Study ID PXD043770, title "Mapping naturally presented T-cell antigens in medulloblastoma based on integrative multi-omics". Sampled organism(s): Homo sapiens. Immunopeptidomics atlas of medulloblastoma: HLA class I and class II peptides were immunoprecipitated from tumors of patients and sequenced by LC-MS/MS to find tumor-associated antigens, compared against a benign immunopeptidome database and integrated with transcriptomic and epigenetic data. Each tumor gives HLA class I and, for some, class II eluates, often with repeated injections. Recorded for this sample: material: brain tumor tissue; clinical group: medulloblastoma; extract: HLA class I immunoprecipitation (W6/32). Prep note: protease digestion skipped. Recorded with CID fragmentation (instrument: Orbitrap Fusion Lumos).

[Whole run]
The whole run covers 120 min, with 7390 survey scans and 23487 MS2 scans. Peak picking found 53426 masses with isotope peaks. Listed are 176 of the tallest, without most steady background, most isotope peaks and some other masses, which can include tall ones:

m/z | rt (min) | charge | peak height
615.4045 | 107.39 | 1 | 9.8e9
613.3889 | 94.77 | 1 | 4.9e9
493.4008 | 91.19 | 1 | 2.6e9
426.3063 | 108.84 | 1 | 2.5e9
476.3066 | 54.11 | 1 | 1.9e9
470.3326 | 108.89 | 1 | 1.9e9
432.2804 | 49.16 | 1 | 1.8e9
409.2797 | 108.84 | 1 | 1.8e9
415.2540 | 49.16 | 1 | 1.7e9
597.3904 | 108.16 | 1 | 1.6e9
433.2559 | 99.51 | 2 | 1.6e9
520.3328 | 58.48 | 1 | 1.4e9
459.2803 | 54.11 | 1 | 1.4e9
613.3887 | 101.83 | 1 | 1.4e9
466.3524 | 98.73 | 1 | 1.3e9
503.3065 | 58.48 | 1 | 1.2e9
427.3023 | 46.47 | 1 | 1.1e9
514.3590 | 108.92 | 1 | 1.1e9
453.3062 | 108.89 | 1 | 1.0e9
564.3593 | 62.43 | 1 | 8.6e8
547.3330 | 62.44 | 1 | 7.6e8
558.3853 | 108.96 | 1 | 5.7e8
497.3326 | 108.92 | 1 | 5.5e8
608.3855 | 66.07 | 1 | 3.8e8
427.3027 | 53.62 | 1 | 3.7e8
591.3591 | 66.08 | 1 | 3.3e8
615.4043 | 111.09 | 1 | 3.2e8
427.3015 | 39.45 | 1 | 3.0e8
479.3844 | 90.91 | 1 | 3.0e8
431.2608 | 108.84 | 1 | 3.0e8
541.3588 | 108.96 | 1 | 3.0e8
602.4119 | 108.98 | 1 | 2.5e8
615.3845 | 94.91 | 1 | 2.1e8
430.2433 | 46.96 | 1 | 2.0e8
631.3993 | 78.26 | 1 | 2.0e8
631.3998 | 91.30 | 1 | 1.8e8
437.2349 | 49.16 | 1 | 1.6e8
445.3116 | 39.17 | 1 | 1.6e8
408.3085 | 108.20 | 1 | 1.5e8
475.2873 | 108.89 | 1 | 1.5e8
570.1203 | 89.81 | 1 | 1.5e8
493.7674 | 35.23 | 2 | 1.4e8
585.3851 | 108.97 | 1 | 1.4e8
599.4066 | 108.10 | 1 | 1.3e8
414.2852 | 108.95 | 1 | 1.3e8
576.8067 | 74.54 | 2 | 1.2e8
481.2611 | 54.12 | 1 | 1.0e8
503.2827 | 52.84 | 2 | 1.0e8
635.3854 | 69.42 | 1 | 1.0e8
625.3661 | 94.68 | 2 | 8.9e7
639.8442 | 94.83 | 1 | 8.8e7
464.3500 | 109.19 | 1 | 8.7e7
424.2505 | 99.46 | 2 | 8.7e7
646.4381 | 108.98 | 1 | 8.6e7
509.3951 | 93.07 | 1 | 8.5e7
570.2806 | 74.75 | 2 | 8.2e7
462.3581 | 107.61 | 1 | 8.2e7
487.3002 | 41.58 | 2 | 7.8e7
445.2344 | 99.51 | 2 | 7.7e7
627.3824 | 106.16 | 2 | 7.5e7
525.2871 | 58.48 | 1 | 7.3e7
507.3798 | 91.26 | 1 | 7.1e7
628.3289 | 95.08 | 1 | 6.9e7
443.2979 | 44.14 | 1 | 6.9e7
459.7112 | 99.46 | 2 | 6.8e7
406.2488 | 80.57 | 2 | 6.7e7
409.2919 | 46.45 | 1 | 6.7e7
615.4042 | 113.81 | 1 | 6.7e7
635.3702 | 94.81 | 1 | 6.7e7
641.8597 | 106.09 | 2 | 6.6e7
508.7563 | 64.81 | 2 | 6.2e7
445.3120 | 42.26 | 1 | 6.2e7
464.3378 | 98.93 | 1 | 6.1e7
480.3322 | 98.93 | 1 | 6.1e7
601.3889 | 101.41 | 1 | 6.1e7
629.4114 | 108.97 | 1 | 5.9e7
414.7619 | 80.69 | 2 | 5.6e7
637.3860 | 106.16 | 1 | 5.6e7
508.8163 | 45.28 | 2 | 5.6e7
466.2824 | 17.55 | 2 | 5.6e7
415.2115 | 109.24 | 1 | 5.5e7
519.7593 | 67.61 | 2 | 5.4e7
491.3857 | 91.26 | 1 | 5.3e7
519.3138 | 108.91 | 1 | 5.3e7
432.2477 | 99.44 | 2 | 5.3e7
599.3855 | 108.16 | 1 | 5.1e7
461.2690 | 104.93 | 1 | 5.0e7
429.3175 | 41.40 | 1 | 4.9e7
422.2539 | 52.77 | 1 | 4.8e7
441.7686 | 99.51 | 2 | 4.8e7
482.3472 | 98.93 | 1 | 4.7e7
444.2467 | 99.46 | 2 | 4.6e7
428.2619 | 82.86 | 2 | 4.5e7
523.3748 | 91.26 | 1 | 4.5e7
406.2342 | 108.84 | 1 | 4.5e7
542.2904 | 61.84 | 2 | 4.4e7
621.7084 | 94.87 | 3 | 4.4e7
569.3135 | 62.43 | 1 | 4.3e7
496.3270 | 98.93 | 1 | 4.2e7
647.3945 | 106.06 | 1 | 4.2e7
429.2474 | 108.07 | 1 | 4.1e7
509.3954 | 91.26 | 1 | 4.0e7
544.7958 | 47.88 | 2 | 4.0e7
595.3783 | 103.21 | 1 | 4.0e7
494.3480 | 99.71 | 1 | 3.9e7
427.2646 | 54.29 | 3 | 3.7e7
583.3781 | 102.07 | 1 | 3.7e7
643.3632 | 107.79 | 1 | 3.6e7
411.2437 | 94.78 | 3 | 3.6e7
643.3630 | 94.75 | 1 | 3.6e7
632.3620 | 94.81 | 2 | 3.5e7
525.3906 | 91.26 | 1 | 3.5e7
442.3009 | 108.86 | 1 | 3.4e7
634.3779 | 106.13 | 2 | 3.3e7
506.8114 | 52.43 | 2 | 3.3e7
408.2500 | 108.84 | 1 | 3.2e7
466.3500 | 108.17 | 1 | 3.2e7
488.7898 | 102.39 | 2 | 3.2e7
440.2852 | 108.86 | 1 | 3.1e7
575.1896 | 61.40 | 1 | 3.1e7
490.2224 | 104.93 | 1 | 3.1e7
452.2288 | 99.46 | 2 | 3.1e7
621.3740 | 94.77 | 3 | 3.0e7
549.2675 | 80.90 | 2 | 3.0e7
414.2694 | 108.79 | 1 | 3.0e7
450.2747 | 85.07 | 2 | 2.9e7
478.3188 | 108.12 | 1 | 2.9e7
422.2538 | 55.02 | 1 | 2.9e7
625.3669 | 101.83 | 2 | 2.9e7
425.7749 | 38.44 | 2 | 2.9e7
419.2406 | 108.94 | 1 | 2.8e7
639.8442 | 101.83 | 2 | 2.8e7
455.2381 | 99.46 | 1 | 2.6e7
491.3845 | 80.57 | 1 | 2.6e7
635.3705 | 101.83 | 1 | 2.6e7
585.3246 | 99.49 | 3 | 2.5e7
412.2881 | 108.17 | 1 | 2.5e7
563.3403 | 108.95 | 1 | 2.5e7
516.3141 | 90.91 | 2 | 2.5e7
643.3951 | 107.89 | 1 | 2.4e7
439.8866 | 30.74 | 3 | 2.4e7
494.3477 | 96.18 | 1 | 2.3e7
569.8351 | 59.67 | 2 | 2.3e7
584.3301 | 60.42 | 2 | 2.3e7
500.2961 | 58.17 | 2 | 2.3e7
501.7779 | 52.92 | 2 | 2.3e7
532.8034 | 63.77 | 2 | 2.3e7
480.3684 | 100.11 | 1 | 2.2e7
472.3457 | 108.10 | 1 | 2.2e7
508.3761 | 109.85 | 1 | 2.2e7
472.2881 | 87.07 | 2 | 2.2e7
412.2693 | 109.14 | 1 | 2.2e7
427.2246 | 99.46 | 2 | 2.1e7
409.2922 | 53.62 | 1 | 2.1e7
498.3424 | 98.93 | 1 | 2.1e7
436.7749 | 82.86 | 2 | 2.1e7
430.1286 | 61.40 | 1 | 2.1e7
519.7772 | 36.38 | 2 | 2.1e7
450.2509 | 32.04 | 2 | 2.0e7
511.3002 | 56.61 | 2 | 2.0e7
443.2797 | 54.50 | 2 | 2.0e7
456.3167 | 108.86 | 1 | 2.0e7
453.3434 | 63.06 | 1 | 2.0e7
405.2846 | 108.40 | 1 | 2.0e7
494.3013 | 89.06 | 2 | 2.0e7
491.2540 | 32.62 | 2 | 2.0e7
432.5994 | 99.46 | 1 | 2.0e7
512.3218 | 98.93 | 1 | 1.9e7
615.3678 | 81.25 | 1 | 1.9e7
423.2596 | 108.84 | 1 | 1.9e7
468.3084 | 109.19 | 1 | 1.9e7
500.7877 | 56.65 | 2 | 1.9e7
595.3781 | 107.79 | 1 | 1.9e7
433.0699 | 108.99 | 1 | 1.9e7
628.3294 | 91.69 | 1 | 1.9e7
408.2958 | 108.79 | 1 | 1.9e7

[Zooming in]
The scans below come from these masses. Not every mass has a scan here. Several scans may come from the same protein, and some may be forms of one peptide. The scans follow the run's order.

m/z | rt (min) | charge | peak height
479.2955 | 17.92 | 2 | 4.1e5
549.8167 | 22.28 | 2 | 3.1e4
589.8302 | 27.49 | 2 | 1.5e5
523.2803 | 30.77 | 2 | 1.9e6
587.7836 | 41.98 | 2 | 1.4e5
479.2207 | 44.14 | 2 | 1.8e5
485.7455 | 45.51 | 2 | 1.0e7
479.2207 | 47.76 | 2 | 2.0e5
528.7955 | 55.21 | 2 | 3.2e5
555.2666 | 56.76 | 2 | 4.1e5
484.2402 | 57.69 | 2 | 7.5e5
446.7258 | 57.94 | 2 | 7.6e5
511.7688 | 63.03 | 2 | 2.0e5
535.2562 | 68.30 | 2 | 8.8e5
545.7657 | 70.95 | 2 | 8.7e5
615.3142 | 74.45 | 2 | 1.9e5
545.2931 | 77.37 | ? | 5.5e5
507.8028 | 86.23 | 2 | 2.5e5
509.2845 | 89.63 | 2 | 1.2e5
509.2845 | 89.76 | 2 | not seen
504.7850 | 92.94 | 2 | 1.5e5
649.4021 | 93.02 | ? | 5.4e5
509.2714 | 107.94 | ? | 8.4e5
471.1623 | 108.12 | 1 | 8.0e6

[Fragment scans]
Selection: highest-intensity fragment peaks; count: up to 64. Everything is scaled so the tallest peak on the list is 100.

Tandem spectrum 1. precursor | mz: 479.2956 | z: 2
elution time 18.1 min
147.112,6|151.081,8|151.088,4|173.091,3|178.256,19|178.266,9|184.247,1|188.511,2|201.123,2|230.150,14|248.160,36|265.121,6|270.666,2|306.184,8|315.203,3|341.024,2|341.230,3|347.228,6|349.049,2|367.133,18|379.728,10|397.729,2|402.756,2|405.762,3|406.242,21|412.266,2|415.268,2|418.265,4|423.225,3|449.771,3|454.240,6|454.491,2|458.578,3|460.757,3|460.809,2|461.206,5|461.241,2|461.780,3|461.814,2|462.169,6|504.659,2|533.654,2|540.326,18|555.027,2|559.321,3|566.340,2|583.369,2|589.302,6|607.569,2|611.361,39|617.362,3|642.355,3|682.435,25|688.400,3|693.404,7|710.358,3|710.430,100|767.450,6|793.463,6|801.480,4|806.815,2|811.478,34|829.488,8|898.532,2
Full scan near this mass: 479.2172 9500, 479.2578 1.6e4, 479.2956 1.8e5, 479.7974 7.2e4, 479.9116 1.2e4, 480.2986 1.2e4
Candidates:
1. RIAAQAVTK [0.99]
Identified fragments: y1 147.112, y2 248.160, y3 347.228, y4 418.265, y6 617.362, y7 688.400, y8 801.480, b3 341.230, b4 412.266, b5 540.326, b5^2+ 270.666, b6 611.361, b6^2+ 306.184, b7 710.430, b8 811.478, b8^2+ 406.242, y2-H2O 230.150, y4-NH3^2+ 201.123, b7-NH3 693.404, b8-H2O 793.463, b8-NH3^2+ 397.729, a6 583.369, a7 682.435

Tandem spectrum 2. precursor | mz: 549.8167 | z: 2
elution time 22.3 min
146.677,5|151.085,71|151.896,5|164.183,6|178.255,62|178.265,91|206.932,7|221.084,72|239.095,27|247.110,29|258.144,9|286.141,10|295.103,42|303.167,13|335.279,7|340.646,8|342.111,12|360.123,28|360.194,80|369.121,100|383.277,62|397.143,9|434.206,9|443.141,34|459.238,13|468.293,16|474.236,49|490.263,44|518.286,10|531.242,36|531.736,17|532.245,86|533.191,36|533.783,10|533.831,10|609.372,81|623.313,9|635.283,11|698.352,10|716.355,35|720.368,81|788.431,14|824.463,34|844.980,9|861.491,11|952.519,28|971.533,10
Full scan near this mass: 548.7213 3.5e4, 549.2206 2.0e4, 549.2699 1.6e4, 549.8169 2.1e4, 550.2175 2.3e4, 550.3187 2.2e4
Candidates:
1. RILPESQQK [0.98]
Identified fragments: y4 490.263, y6 716.355, b3 383.277, b5 609.372, b7 824.463, b8 952.519, y2-NH3 258.144, y6-H2O 698.352

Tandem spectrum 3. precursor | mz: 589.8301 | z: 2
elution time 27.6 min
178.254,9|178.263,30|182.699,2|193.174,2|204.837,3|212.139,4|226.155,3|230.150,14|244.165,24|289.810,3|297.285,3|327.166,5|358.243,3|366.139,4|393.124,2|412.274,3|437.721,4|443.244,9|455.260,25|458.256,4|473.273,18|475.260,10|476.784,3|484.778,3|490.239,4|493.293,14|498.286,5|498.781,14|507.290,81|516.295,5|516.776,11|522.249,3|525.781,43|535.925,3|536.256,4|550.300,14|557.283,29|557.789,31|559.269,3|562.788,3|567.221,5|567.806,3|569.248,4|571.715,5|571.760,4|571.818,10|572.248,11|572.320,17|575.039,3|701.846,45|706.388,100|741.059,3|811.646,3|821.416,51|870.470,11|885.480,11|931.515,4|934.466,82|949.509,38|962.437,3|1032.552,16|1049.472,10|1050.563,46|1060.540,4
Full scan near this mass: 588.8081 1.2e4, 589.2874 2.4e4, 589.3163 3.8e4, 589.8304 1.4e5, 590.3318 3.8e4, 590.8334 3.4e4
Candidates:
1. KTKDGVREVF [0.95]
Identified fragments: y4 550.300, y6 706.388, y7 821.416, y8 949.509, y8^2+ 475.260, y9 1050.563, y9^2+ 525.781, b2 230.150, b3 358.243, b4 473.273, b9^2+ 507.290, y9-H2O 1032.552, y9-H2O^2+ 516.776, b2-H2O 212.139, b4-H2O 455.260, b9-H2O^2+ 498.286, b9-NH3^2+ 498.781

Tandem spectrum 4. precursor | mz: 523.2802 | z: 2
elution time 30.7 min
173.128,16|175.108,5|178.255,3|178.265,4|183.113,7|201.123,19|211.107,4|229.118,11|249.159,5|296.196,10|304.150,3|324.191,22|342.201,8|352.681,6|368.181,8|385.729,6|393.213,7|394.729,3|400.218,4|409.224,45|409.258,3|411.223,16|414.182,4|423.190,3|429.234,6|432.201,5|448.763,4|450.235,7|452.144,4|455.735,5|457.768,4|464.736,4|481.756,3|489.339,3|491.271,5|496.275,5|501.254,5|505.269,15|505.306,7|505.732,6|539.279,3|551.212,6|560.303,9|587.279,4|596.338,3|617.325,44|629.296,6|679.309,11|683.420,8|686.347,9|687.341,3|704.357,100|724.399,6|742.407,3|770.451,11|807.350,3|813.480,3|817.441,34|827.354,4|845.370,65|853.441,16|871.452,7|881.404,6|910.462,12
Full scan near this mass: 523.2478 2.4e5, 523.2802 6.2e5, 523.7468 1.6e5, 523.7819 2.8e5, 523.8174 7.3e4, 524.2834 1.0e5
Candidates:
1. EVISGKQEGV [0.99]
Identified fragments: y2 175.108, y3 304.150, y5 560.303, y6 617.325, y7 704.357, y7^2+ 352.681, y8 817.441, y8^2+ 409.224, b2 229.118, b3 342.201, b4 429.234, b7 742.407, b8 871.452, b9^2+ 464.736, y7-H2O 686.347, y8-H2O^2+ 400.218, b2-H2O 211.107, b3-H2O 324.191, b4-H2O 411.223, b6-H2O 596.338, b7-H2O 724.399, b8-H2O 853.441, b9-H2O 910.462, b9-H2O^2+ 455.735, a2 201.123

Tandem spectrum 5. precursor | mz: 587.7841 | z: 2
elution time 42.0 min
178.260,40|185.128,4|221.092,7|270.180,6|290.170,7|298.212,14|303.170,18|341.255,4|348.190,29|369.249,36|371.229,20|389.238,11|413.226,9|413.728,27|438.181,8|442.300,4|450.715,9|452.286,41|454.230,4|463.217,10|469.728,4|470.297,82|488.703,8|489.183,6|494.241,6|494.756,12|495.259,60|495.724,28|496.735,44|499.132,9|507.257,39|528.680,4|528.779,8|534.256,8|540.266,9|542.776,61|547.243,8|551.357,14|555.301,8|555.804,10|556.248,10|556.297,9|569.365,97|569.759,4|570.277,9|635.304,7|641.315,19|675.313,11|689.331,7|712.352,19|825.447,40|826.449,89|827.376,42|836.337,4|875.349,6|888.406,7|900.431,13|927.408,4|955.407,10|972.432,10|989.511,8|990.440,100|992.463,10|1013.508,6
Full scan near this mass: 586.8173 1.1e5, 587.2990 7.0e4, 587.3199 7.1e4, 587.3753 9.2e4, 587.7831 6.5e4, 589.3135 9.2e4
Candidates:
1. ALYDATYETK [0.99]
Identified fragments: y4 540.266, y5 641.315, y6 712.352, y7 827.376, y8 990.440, y8^2+ 495.724, b2 185.128, b3 348.190, b4 463.217, b5 534.256, b6 635.304, b8 927.408, y8-H2O 972.432

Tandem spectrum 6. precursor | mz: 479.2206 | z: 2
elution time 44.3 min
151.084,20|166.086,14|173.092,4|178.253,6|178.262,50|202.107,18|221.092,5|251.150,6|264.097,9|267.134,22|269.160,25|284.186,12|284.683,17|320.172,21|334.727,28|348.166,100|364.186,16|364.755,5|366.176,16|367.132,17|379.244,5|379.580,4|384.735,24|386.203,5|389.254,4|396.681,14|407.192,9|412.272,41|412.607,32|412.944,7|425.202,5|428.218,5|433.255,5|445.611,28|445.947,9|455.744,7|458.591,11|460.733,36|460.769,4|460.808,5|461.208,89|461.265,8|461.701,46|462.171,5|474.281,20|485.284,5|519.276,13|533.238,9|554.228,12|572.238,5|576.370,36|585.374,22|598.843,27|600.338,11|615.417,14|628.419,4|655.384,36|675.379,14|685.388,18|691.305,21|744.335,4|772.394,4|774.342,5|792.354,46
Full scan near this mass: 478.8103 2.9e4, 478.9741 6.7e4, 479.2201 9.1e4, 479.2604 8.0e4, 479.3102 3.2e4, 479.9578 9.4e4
Candidates:
1. QSAVM(ox)SATF [0.90]
Identified fragments: y1 166.086, y2 267.134, y4 425.202, y5 572.238, b4 386.203, b5 533.238, b7 691.305, b8 792.354, y4-H2O 407.192, y5-H2O 554.228, b8-H2O 774.342

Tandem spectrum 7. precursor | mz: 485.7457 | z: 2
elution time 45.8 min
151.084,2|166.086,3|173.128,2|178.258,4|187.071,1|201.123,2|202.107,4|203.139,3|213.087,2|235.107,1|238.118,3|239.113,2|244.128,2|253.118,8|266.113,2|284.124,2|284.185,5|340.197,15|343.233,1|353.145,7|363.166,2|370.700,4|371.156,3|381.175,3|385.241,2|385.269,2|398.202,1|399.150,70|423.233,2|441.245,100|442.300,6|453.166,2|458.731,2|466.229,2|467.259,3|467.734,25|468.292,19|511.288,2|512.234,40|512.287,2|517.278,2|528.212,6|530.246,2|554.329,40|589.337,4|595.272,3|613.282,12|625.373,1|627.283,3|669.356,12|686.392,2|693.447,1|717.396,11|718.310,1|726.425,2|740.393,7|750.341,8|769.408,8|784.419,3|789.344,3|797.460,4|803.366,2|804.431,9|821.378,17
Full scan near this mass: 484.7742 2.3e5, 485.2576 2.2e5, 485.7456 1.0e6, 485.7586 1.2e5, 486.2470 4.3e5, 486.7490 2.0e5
Candidates:
1. ETADITHAL [0.99]
Identified fragments: y2 203.139, y3 340.197, y4 441.245, y5 554.329, y6 669.356, y7 740.393, y7^2+ 370.700, b5 530.246, y4-H2O 423.233, b2-H2O 213.087, b3-H2O 284.124, b4-H2O 399.150, b5-H2O 512.234, b6-H2O 613.282, b7-H2O 750.341, b8-H2O 821.378, AD internal 187.071, TH internal 239.113

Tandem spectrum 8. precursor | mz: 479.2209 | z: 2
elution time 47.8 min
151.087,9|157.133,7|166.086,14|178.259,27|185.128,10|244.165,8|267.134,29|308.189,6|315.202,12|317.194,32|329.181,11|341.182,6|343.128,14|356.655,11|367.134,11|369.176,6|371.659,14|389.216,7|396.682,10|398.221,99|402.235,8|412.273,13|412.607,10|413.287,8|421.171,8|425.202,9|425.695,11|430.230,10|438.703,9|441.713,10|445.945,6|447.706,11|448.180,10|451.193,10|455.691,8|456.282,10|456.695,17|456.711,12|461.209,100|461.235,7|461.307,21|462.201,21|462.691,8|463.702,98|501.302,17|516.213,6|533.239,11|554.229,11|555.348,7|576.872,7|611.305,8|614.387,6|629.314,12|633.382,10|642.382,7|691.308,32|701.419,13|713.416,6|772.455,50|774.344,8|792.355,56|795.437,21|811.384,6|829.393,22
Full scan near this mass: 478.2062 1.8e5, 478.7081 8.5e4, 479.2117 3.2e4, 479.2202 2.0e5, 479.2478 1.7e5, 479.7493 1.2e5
Same precursor as scan 6, but 4 min later. Recurring here: that scan's b5, b7, b8, y1, y2 and y4.
Candidates:
1. QSAVM(ox)SATF [0.90]
Identified fragments: y1 166.086, y2 267.134, y4 425.202, b5 533.239, b7 691.308, b8 792.355, y5-H2O 554.229, b4-NH3 369.176, b5-NH3 516.213, b8-H2O 774.344
Probable co-eluting peptide: ALASLVSAPK/2 at m/z 478.79, with b2 185.128, y2 244.165, y3 315.202, y4 402.235, b5 456.282, y5 501.302, b6 555.348, y6 614.387, b7 642.382, y7 701.419, b8 713.416, y8 772.455

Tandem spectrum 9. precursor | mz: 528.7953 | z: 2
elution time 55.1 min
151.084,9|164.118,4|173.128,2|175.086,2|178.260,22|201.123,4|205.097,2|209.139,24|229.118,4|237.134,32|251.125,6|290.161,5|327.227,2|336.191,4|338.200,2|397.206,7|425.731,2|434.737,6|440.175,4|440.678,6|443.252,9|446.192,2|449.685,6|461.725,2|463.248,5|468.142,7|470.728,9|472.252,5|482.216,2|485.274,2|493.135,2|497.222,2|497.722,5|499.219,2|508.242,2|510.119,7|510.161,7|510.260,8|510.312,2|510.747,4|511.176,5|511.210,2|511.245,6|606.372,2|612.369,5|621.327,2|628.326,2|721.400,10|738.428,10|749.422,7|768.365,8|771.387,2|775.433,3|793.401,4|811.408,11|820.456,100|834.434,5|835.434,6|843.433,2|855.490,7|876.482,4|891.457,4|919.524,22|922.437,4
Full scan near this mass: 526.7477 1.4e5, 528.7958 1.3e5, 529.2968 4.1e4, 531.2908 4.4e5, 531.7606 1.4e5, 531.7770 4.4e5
Candidates:
1. HVAKIGDFGL [0.99]
Identified fragments: y3 336.191, y5 508.242, y6 621.327, y7 749.422, y8 820.456, y9 919.524, b2 237.134, b6 606.372, b7 721.400, b8^2+ 434.737, b9^2+ 463.248, b3-H2O 290.161, b8-H2O^2+ 425.731, a2 209.139, FG internal 205.097

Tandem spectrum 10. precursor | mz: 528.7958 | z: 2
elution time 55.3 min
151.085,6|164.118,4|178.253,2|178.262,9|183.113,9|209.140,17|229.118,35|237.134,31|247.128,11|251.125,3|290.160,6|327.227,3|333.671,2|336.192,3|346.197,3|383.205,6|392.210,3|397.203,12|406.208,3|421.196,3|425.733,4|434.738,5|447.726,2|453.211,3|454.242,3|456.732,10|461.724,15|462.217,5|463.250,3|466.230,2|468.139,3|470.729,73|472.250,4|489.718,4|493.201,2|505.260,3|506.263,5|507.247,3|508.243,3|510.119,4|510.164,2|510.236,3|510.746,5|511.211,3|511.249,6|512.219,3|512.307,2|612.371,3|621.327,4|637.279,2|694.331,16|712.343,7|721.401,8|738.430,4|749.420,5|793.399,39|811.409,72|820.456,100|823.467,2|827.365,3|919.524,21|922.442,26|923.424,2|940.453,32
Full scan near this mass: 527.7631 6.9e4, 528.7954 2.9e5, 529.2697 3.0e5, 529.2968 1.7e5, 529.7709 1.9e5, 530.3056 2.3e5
The same precursor as scan 9 and at about the same time. The peaks in common include that scan's b8^2+, b9^2+, y3, y5, y6, y7, y8 and y9.
Candidates:
1. HVAKIGDFGL [0.99]
Identified fragments: y3 336.192, y5 508.243, y6 621.327, y7 749.420, y8 820.456, y9 919.524, b2 237.134, b7 721.401, b8^2+ 434.738, b9^2+ 463.250, b3-H2O 290.160, b8-H2O^2+ 425.733, b9-H2O^2+ 454.242, a2 209.140

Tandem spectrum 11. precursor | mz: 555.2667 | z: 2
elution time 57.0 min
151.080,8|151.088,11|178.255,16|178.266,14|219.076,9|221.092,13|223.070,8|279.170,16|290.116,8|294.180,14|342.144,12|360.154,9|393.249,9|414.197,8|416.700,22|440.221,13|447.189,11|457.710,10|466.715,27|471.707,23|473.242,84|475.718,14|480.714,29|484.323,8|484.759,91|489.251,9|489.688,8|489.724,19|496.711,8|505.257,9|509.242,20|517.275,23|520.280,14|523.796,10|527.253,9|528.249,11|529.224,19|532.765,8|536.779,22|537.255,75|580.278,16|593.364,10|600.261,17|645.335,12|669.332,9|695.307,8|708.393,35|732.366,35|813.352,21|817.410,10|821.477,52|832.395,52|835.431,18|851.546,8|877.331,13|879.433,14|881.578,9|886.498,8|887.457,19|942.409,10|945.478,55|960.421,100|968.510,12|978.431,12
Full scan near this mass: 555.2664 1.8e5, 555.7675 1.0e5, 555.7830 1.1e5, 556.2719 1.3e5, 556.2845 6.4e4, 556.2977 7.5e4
Candidates:
1. ETFSQHTFL [0.99]
Identified fragments: y2 279.170, y4 517.275, y5 645.335, y6 732.366, y7 879.433, y7^2+ 440.221, b8 978.431, b8^2+ 489.724, b3-H2O 360.154, b4-H2O 447.189, b7-H2O 813.352, b8-H2O 960.421, b8-H2O^2+ 480.714
Probable co-eluting peptide: AAM(ox)LDTVVFK/2 at m/z 555.80, with b3 290.116, y2 294.180, y3 393.249, y5 593.364, y6 708.393, b8 817.410, y7 821.477, y8 968.510

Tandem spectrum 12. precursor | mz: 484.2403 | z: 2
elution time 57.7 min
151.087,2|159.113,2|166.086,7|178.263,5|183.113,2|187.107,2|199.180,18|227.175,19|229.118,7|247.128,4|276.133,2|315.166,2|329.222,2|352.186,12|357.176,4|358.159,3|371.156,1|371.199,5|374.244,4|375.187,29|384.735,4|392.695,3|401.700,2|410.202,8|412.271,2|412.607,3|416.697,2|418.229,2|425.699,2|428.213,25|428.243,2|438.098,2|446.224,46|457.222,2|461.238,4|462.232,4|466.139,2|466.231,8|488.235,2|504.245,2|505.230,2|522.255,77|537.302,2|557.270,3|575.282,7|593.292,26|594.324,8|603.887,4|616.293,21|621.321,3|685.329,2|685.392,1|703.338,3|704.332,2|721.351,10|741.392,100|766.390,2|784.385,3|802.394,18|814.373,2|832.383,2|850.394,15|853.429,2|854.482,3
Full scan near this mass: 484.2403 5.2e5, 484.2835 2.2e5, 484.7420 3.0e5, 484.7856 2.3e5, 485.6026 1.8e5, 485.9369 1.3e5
Candidates:
1. ATSSVFQEV [0.99]
Identified fragments: y2 247.128, y3 375.187, y4 522.255, y5 621.321, b5 446.224, b6 593.292, b7 721.351, b8 850.394, y2-H2O 229.118, y3-H2O 357.176, y3-NH3 358.159, y4-H2O 504.245, y4-NH3 505.230, b5-H2O 428.213, b6-H2O 575.282, b7-H2O 703.338, b8-H2O 832.383, a5 418.229, SV-CO internal 159.113, SV internal 187.107, FQ internal 276.133, SVFQ internal 462.232
Probable co-eluting peptide: ILFGGYVAK/2 at m/z 484.28, with b2 227.175, b3 374.244, y5 537.302, y6 594.324, y7 741.392, y8 854.482

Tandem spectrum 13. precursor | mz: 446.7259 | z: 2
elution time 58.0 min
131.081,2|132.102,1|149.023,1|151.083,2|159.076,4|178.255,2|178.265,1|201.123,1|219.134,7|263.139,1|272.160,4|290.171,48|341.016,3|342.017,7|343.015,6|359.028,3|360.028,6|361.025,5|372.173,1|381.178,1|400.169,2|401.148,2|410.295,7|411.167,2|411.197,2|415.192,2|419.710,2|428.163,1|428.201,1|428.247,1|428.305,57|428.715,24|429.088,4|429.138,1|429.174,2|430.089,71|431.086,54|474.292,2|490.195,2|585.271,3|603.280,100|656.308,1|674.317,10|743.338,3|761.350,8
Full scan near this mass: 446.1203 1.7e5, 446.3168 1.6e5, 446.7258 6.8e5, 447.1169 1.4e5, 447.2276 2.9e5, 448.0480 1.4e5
Candidates:
1. EAAM(ox)AIASL [0.90]
2. M(ox)NIDIASI [0.05]
Identified fragments for the leading candidate: y1 132.102, y2 219.134, y3 290.171, y5 474.292, b5 490.195, b6 603.280, b7 674.317, b8 761.350, y2-H2O 201.123, y3-H2O 272.160, b4-H2O 401.148, b6-H2O 585.271, b7-H2O 656.308, b8-H2O 743.338, AS-CO internal 131.081, AS internal 159.076

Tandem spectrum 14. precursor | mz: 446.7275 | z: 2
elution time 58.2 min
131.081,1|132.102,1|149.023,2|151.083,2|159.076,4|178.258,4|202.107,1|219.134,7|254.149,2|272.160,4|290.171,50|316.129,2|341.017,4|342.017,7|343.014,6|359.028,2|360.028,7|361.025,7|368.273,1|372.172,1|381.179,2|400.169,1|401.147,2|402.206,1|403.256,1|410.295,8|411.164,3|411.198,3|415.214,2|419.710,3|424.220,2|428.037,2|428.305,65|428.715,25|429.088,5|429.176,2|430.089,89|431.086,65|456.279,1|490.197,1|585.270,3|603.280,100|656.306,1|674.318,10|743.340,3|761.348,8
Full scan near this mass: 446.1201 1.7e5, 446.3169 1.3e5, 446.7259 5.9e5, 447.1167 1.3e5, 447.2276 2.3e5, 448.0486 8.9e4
Same precursor as scan 13 and at about the same time. The peaks in common include scan 13's b5, b6, b7, b8, y1, y2 and y3.
Candidates:
1. EAAM(ox)AIASL [0.80]
2. M(ox)NIDIASI [0.15]
Identified fragments for the leading candidate: y1 132.102, y2 219.134, y3 290.171, y4 403.256, b5 490.197, b6 603.280, b7 674.318, b8 761.348, y3-H2O 272.160, y5-H2O 456.279, b4-H2O 401.147, b6-H2O 585.270, b7-H2O 656.306, b8-H2O 743.340

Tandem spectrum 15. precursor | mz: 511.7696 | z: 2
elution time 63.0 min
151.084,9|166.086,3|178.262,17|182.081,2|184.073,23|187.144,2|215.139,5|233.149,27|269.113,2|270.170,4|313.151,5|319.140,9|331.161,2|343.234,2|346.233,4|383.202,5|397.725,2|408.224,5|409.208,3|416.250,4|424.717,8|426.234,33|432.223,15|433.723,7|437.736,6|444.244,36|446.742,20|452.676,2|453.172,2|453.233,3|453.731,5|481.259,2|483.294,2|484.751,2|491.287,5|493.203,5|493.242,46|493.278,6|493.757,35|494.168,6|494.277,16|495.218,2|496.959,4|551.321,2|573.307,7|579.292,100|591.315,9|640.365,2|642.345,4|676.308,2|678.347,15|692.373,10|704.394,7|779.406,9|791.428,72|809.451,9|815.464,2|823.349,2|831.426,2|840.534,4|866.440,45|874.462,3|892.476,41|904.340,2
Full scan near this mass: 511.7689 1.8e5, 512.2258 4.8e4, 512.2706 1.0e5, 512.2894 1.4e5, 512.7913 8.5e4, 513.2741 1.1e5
Candidates:
1. GVSSIFIYH [0.99]
Identified fragments: y2 319.140, y3 432.223, y4 579.292, y5 692.373, y6 779.406, y7 866.440, y7^2+ 433.723, b4 331.161, b5 444.244, b6 591.315, b7 704.394, y7-H2O^2+ 424.717, b4-H2O 313.151, b5-H2O 426.234, b6-H2O 573.307, a5 416.250
Probable co-eluting peptide: KASDLYITL/2 at m/z 512.29, with y2 233.149, y3 346.233, b6 678.347, b7 791.428, b8 892.476

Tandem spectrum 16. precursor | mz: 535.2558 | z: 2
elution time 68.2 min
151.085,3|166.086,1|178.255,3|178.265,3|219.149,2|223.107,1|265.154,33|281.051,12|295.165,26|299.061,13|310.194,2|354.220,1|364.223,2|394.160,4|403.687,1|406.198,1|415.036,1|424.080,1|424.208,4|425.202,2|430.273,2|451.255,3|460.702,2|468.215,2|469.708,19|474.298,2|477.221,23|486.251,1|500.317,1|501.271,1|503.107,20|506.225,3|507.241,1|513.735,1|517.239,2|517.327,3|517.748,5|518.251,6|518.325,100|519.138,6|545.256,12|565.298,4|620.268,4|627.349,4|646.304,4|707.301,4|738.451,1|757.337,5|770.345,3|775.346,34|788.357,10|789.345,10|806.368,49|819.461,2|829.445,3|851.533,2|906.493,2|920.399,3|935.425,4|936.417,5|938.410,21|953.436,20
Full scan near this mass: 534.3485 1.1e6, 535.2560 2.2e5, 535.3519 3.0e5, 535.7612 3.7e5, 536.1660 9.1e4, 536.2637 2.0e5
Candidates:
1. ETVSTQELY [0.55]
2. QTSDITEYL [0.20]
3. another sequence or form [0.25]
Identified fragments for the leading candidate: y2 295.165, y3 424.208, b5 518.251, b6 646.304, b7 775.346, y3-H2O 406.198, b7-H2O 757.337
Probable co-eluting peptide: ETFQNSVFV/2 at m/z 535.76, with y2 265.154, y3 364.223, y4 451.255, b4 506.225, y5 565.298, b5 620.268, b6 707.301, b7 806.368, b8 953.436

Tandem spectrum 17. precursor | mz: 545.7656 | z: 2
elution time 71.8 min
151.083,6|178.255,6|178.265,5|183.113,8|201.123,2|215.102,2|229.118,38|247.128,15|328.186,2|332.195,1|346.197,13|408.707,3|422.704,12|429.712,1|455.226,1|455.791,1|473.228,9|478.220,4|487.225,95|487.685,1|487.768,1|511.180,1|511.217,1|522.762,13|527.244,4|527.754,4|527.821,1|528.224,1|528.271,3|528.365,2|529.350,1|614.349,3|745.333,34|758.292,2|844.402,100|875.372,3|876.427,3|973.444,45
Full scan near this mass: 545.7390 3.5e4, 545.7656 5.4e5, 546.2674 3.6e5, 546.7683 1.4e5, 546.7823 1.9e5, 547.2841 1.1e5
Candidates:
1. DVFHM(ox)VVEV [0.99]
Identified fragments: y2 247.128, y3 346.197, y7 876.427, b2 215.102, b6 745.333, b7 844.402, b7^2+ 422.704, b8 973.444, b8^2+ 487.225, y2-H2O 229.118, y3-H2O 328.186, y7-H2O^2+ 429.712, b8-H2O^2+ 478.220

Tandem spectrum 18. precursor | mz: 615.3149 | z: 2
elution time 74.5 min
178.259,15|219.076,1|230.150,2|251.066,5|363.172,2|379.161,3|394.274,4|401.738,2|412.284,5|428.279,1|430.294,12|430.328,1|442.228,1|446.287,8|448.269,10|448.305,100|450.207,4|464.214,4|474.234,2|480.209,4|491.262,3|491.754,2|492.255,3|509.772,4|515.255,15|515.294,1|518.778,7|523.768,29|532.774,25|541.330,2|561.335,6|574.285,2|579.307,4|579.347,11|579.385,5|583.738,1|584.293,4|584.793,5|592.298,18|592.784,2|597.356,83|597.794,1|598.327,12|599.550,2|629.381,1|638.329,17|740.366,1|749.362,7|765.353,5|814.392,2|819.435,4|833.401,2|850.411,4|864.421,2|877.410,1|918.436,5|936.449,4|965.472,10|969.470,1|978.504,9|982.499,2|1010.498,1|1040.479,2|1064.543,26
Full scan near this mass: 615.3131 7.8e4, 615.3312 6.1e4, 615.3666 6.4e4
Candidates:
1. KTFNFPETVF [0.99]
Identified fragments: y5 592.298, b2 230.150, b4 491.262, b5 638.329, b7 864.421, b8 965.472, b9 1064.543, b9^2+ 532.774, y5-H2O 574.285, b4-NH3 474.234, b9-H2O^2+ 523.768

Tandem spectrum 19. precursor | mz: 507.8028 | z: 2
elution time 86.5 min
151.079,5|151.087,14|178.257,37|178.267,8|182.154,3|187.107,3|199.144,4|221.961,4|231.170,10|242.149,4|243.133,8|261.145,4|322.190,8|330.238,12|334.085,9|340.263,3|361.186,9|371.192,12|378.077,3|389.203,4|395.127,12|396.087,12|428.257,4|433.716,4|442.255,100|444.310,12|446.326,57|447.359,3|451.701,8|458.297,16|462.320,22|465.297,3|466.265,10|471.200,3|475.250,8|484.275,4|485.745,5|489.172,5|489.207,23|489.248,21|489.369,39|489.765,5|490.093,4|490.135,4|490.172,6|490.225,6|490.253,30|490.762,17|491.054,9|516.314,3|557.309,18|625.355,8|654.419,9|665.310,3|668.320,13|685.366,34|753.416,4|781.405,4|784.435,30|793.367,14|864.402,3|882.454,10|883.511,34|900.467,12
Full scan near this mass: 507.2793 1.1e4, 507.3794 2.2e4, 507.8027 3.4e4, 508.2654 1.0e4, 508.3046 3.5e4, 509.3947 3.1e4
Candidates:
1. FVNPVQVVL [0.99]
Identified fragments: y2 231.170, y3 330.238, y4 458.297, y6 654.419, b3 361.186, b5 557.309, b6 685.366, b7 784.435, b8 883.511

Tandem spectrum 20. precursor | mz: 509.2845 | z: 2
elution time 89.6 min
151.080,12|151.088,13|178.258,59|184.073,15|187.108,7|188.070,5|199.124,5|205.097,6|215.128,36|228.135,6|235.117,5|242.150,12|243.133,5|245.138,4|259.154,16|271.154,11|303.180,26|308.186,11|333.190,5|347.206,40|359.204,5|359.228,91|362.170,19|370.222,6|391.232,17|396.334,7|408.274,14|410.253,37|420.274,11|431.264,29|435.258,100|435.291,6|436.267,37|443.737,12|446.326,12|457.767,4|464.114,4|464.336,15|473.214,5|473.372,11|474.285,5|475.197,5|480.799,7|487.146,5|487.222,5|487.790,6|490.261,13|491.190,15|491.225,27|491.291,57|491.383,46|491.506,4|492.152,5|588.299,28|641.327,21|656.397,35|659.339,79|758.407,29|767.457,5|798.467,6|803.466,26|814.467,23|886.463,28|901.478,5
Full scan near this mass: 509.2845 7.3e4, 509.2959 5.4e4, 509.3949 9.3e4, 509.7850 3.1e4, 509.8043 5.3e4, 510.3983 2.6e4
Candidates:
1. DVFPTVVQL [0.99]
Identified fragments: y3 359.228, y6 656.397, y7 803.466, b3 362.170, b6 659.339, b7 758.407, b8 886.463, y2-H2O 242.150, y2-NH3 243.133, b6-H2O 641.327, a2 187.108

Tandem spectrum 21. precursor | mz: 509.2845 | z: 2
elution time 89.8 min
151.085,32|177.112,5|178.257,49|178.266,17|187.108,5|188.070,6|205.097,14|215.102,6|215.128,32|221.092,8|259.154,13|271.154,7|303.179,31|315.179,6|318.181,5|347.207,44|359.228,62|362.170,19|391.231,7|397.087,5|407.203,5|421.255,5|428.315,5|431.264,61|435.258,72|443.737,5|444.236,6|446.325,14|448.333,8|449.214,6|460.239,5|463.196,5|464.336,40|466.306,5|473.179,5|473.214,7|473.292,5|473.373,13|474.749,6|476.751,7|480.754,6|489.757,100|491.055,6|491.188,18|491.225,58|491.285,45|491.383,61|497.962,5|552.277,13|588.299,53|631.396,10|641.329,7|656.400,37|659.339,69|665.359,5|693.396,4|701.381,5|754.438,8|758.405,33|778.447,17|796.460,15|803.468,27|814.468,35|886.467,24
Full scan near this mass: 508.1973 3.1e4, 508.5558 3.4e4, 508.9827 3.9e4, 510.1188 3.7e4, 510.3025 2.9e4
The same precursor as scan 20 and at about the same time. Shared peaks include scan 20's b3, b6, b7, b8, y3, y6 and y7.
Candidates:
1. DVFPTVVQL [0.99]
Identified fragments: y3 359.228, y6 656.400, y7 803.468, b2 215.102, b3 362.170, b6 659.339, b7 758.405, b8 886.467, b6-H2O 641.329, a2 187.108

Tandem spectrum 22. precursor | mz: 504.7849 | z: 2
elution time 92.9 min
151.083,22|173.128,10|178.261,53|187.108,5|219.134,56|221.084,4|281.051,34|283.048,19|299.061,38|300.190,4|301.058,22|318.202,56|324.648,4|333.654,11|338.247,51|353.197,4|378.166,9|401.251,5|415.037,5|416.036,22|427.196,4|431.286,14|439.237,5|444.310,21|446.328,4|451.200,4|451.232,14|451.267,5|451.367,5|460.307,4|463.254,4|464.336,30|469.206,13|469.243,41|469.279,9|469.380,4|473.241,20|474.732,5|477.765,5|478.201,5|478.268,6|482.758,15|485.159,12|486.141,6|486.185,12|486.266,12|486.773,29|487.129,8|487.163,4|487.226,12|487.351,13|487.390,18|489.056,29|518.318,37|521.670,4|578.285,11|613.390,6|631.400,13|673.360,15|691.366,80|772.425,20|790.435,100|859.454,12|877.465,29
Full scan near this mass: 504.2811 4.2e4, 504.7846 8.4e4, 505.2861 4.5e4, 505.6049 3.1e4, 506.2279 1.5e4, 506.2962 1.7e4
Candidates:
1. ETFISLVSI [0.99]
Identified fragments: y2 219.134, y3 318.202, y4 431.286, y5 518.318, y6 631.400, b3 378.166, b5 578.285, b6 691.366, b7 790.435, b8 877.465, y3-H2O 300.190, y6-H2O 613.390, b4-H2O 473.241, b6-H2O 673.360, b7-H2O 772.425, b8-H2O 859.454, VS internal 187.108

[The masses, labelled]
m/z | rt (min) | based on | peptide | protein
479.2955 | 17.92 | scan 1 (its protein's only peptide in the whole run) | RIAAQAVTK | GIMAP7 (rests on one peptide)
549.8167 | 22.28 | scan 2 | RILPESQQK | ENTPD4
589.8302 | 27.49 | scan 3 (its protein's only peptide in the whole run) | KTKDGVREVF | RHOA (rests on one peptide)
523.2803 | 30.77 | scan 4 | EVISGKQEGV | ENTPD4 (or a close relative)
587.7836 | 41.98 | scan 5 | ALYDATYETK | CFL1 (or a close relative)
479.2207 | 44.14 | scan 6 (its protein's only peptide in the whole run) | QSAVM(ox)SATF | DYNC1I2 (rests on one peptide)
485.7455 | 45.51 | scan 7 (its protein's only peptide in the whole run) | ETADITHAL | RAB3GAP1 (rests on one peptide)
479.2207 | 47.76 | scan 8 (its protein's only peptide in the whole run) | QSAVM(ox)SATF | DYNC1I2 (rests on one peptide)
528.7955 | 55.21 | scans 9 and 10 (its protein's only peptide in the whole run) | HVAKIGDFGL | CSF1R (rests on one peptide)
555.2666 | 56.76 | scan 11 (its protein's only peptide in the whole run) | ETFSQHTFL | MFSD14B (or a close relative) (rests on one peptide)
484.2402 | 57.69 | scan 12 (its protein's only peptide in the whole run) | ATSSVFQEV | NAT9 (rests on one peptide)
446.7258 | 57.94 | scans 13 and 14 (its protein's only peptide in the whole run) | EAAM(ox)AIASL | ELAVL4 (or a close relative) (rests on one peptide)
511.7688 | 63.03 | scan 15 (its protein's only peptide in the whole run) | GVSSIFIYH | CIITA (rests on one peptide)
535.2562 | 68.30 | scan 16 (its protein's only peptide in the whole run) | ETVSTQELY (uncertain) | CHEK2, if the peptide is right (rests on one peptide)
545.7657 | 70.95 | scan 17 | DVFHM(ox)VVEV | PPA1
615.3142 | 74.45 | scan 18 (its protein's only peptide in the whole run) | KTFNFPETVF | TBX15 (rests on one peptide)
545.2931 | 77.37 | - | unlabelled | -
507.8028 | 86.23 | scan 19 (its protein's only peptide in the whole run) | FVNPVQVVL | VPS13D (rests on one peptide)
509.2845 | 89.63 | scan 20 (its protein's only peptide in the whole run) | DVFPTVVQL | ARSD (rests on one peptide)
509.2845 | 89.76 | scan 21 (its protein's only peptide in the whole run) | DVFPTVVQL | ARSD (rests on one peptide)
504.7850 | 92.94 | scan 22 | ETFISLVSI | ZNF627
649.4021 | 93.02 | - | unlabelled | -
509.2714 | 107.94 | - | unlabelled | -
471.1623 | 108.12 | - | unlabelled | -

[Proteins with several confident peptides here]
- Scans 2 and 4: 2 peptides of Ectonucleoside triphosphate diphosphohydrolase 4 (ENTPD4, Q9Y227). These scans cover residues 183-191 and 215-224 of its 616 residues. 1 of the peptides could also come from a close relative.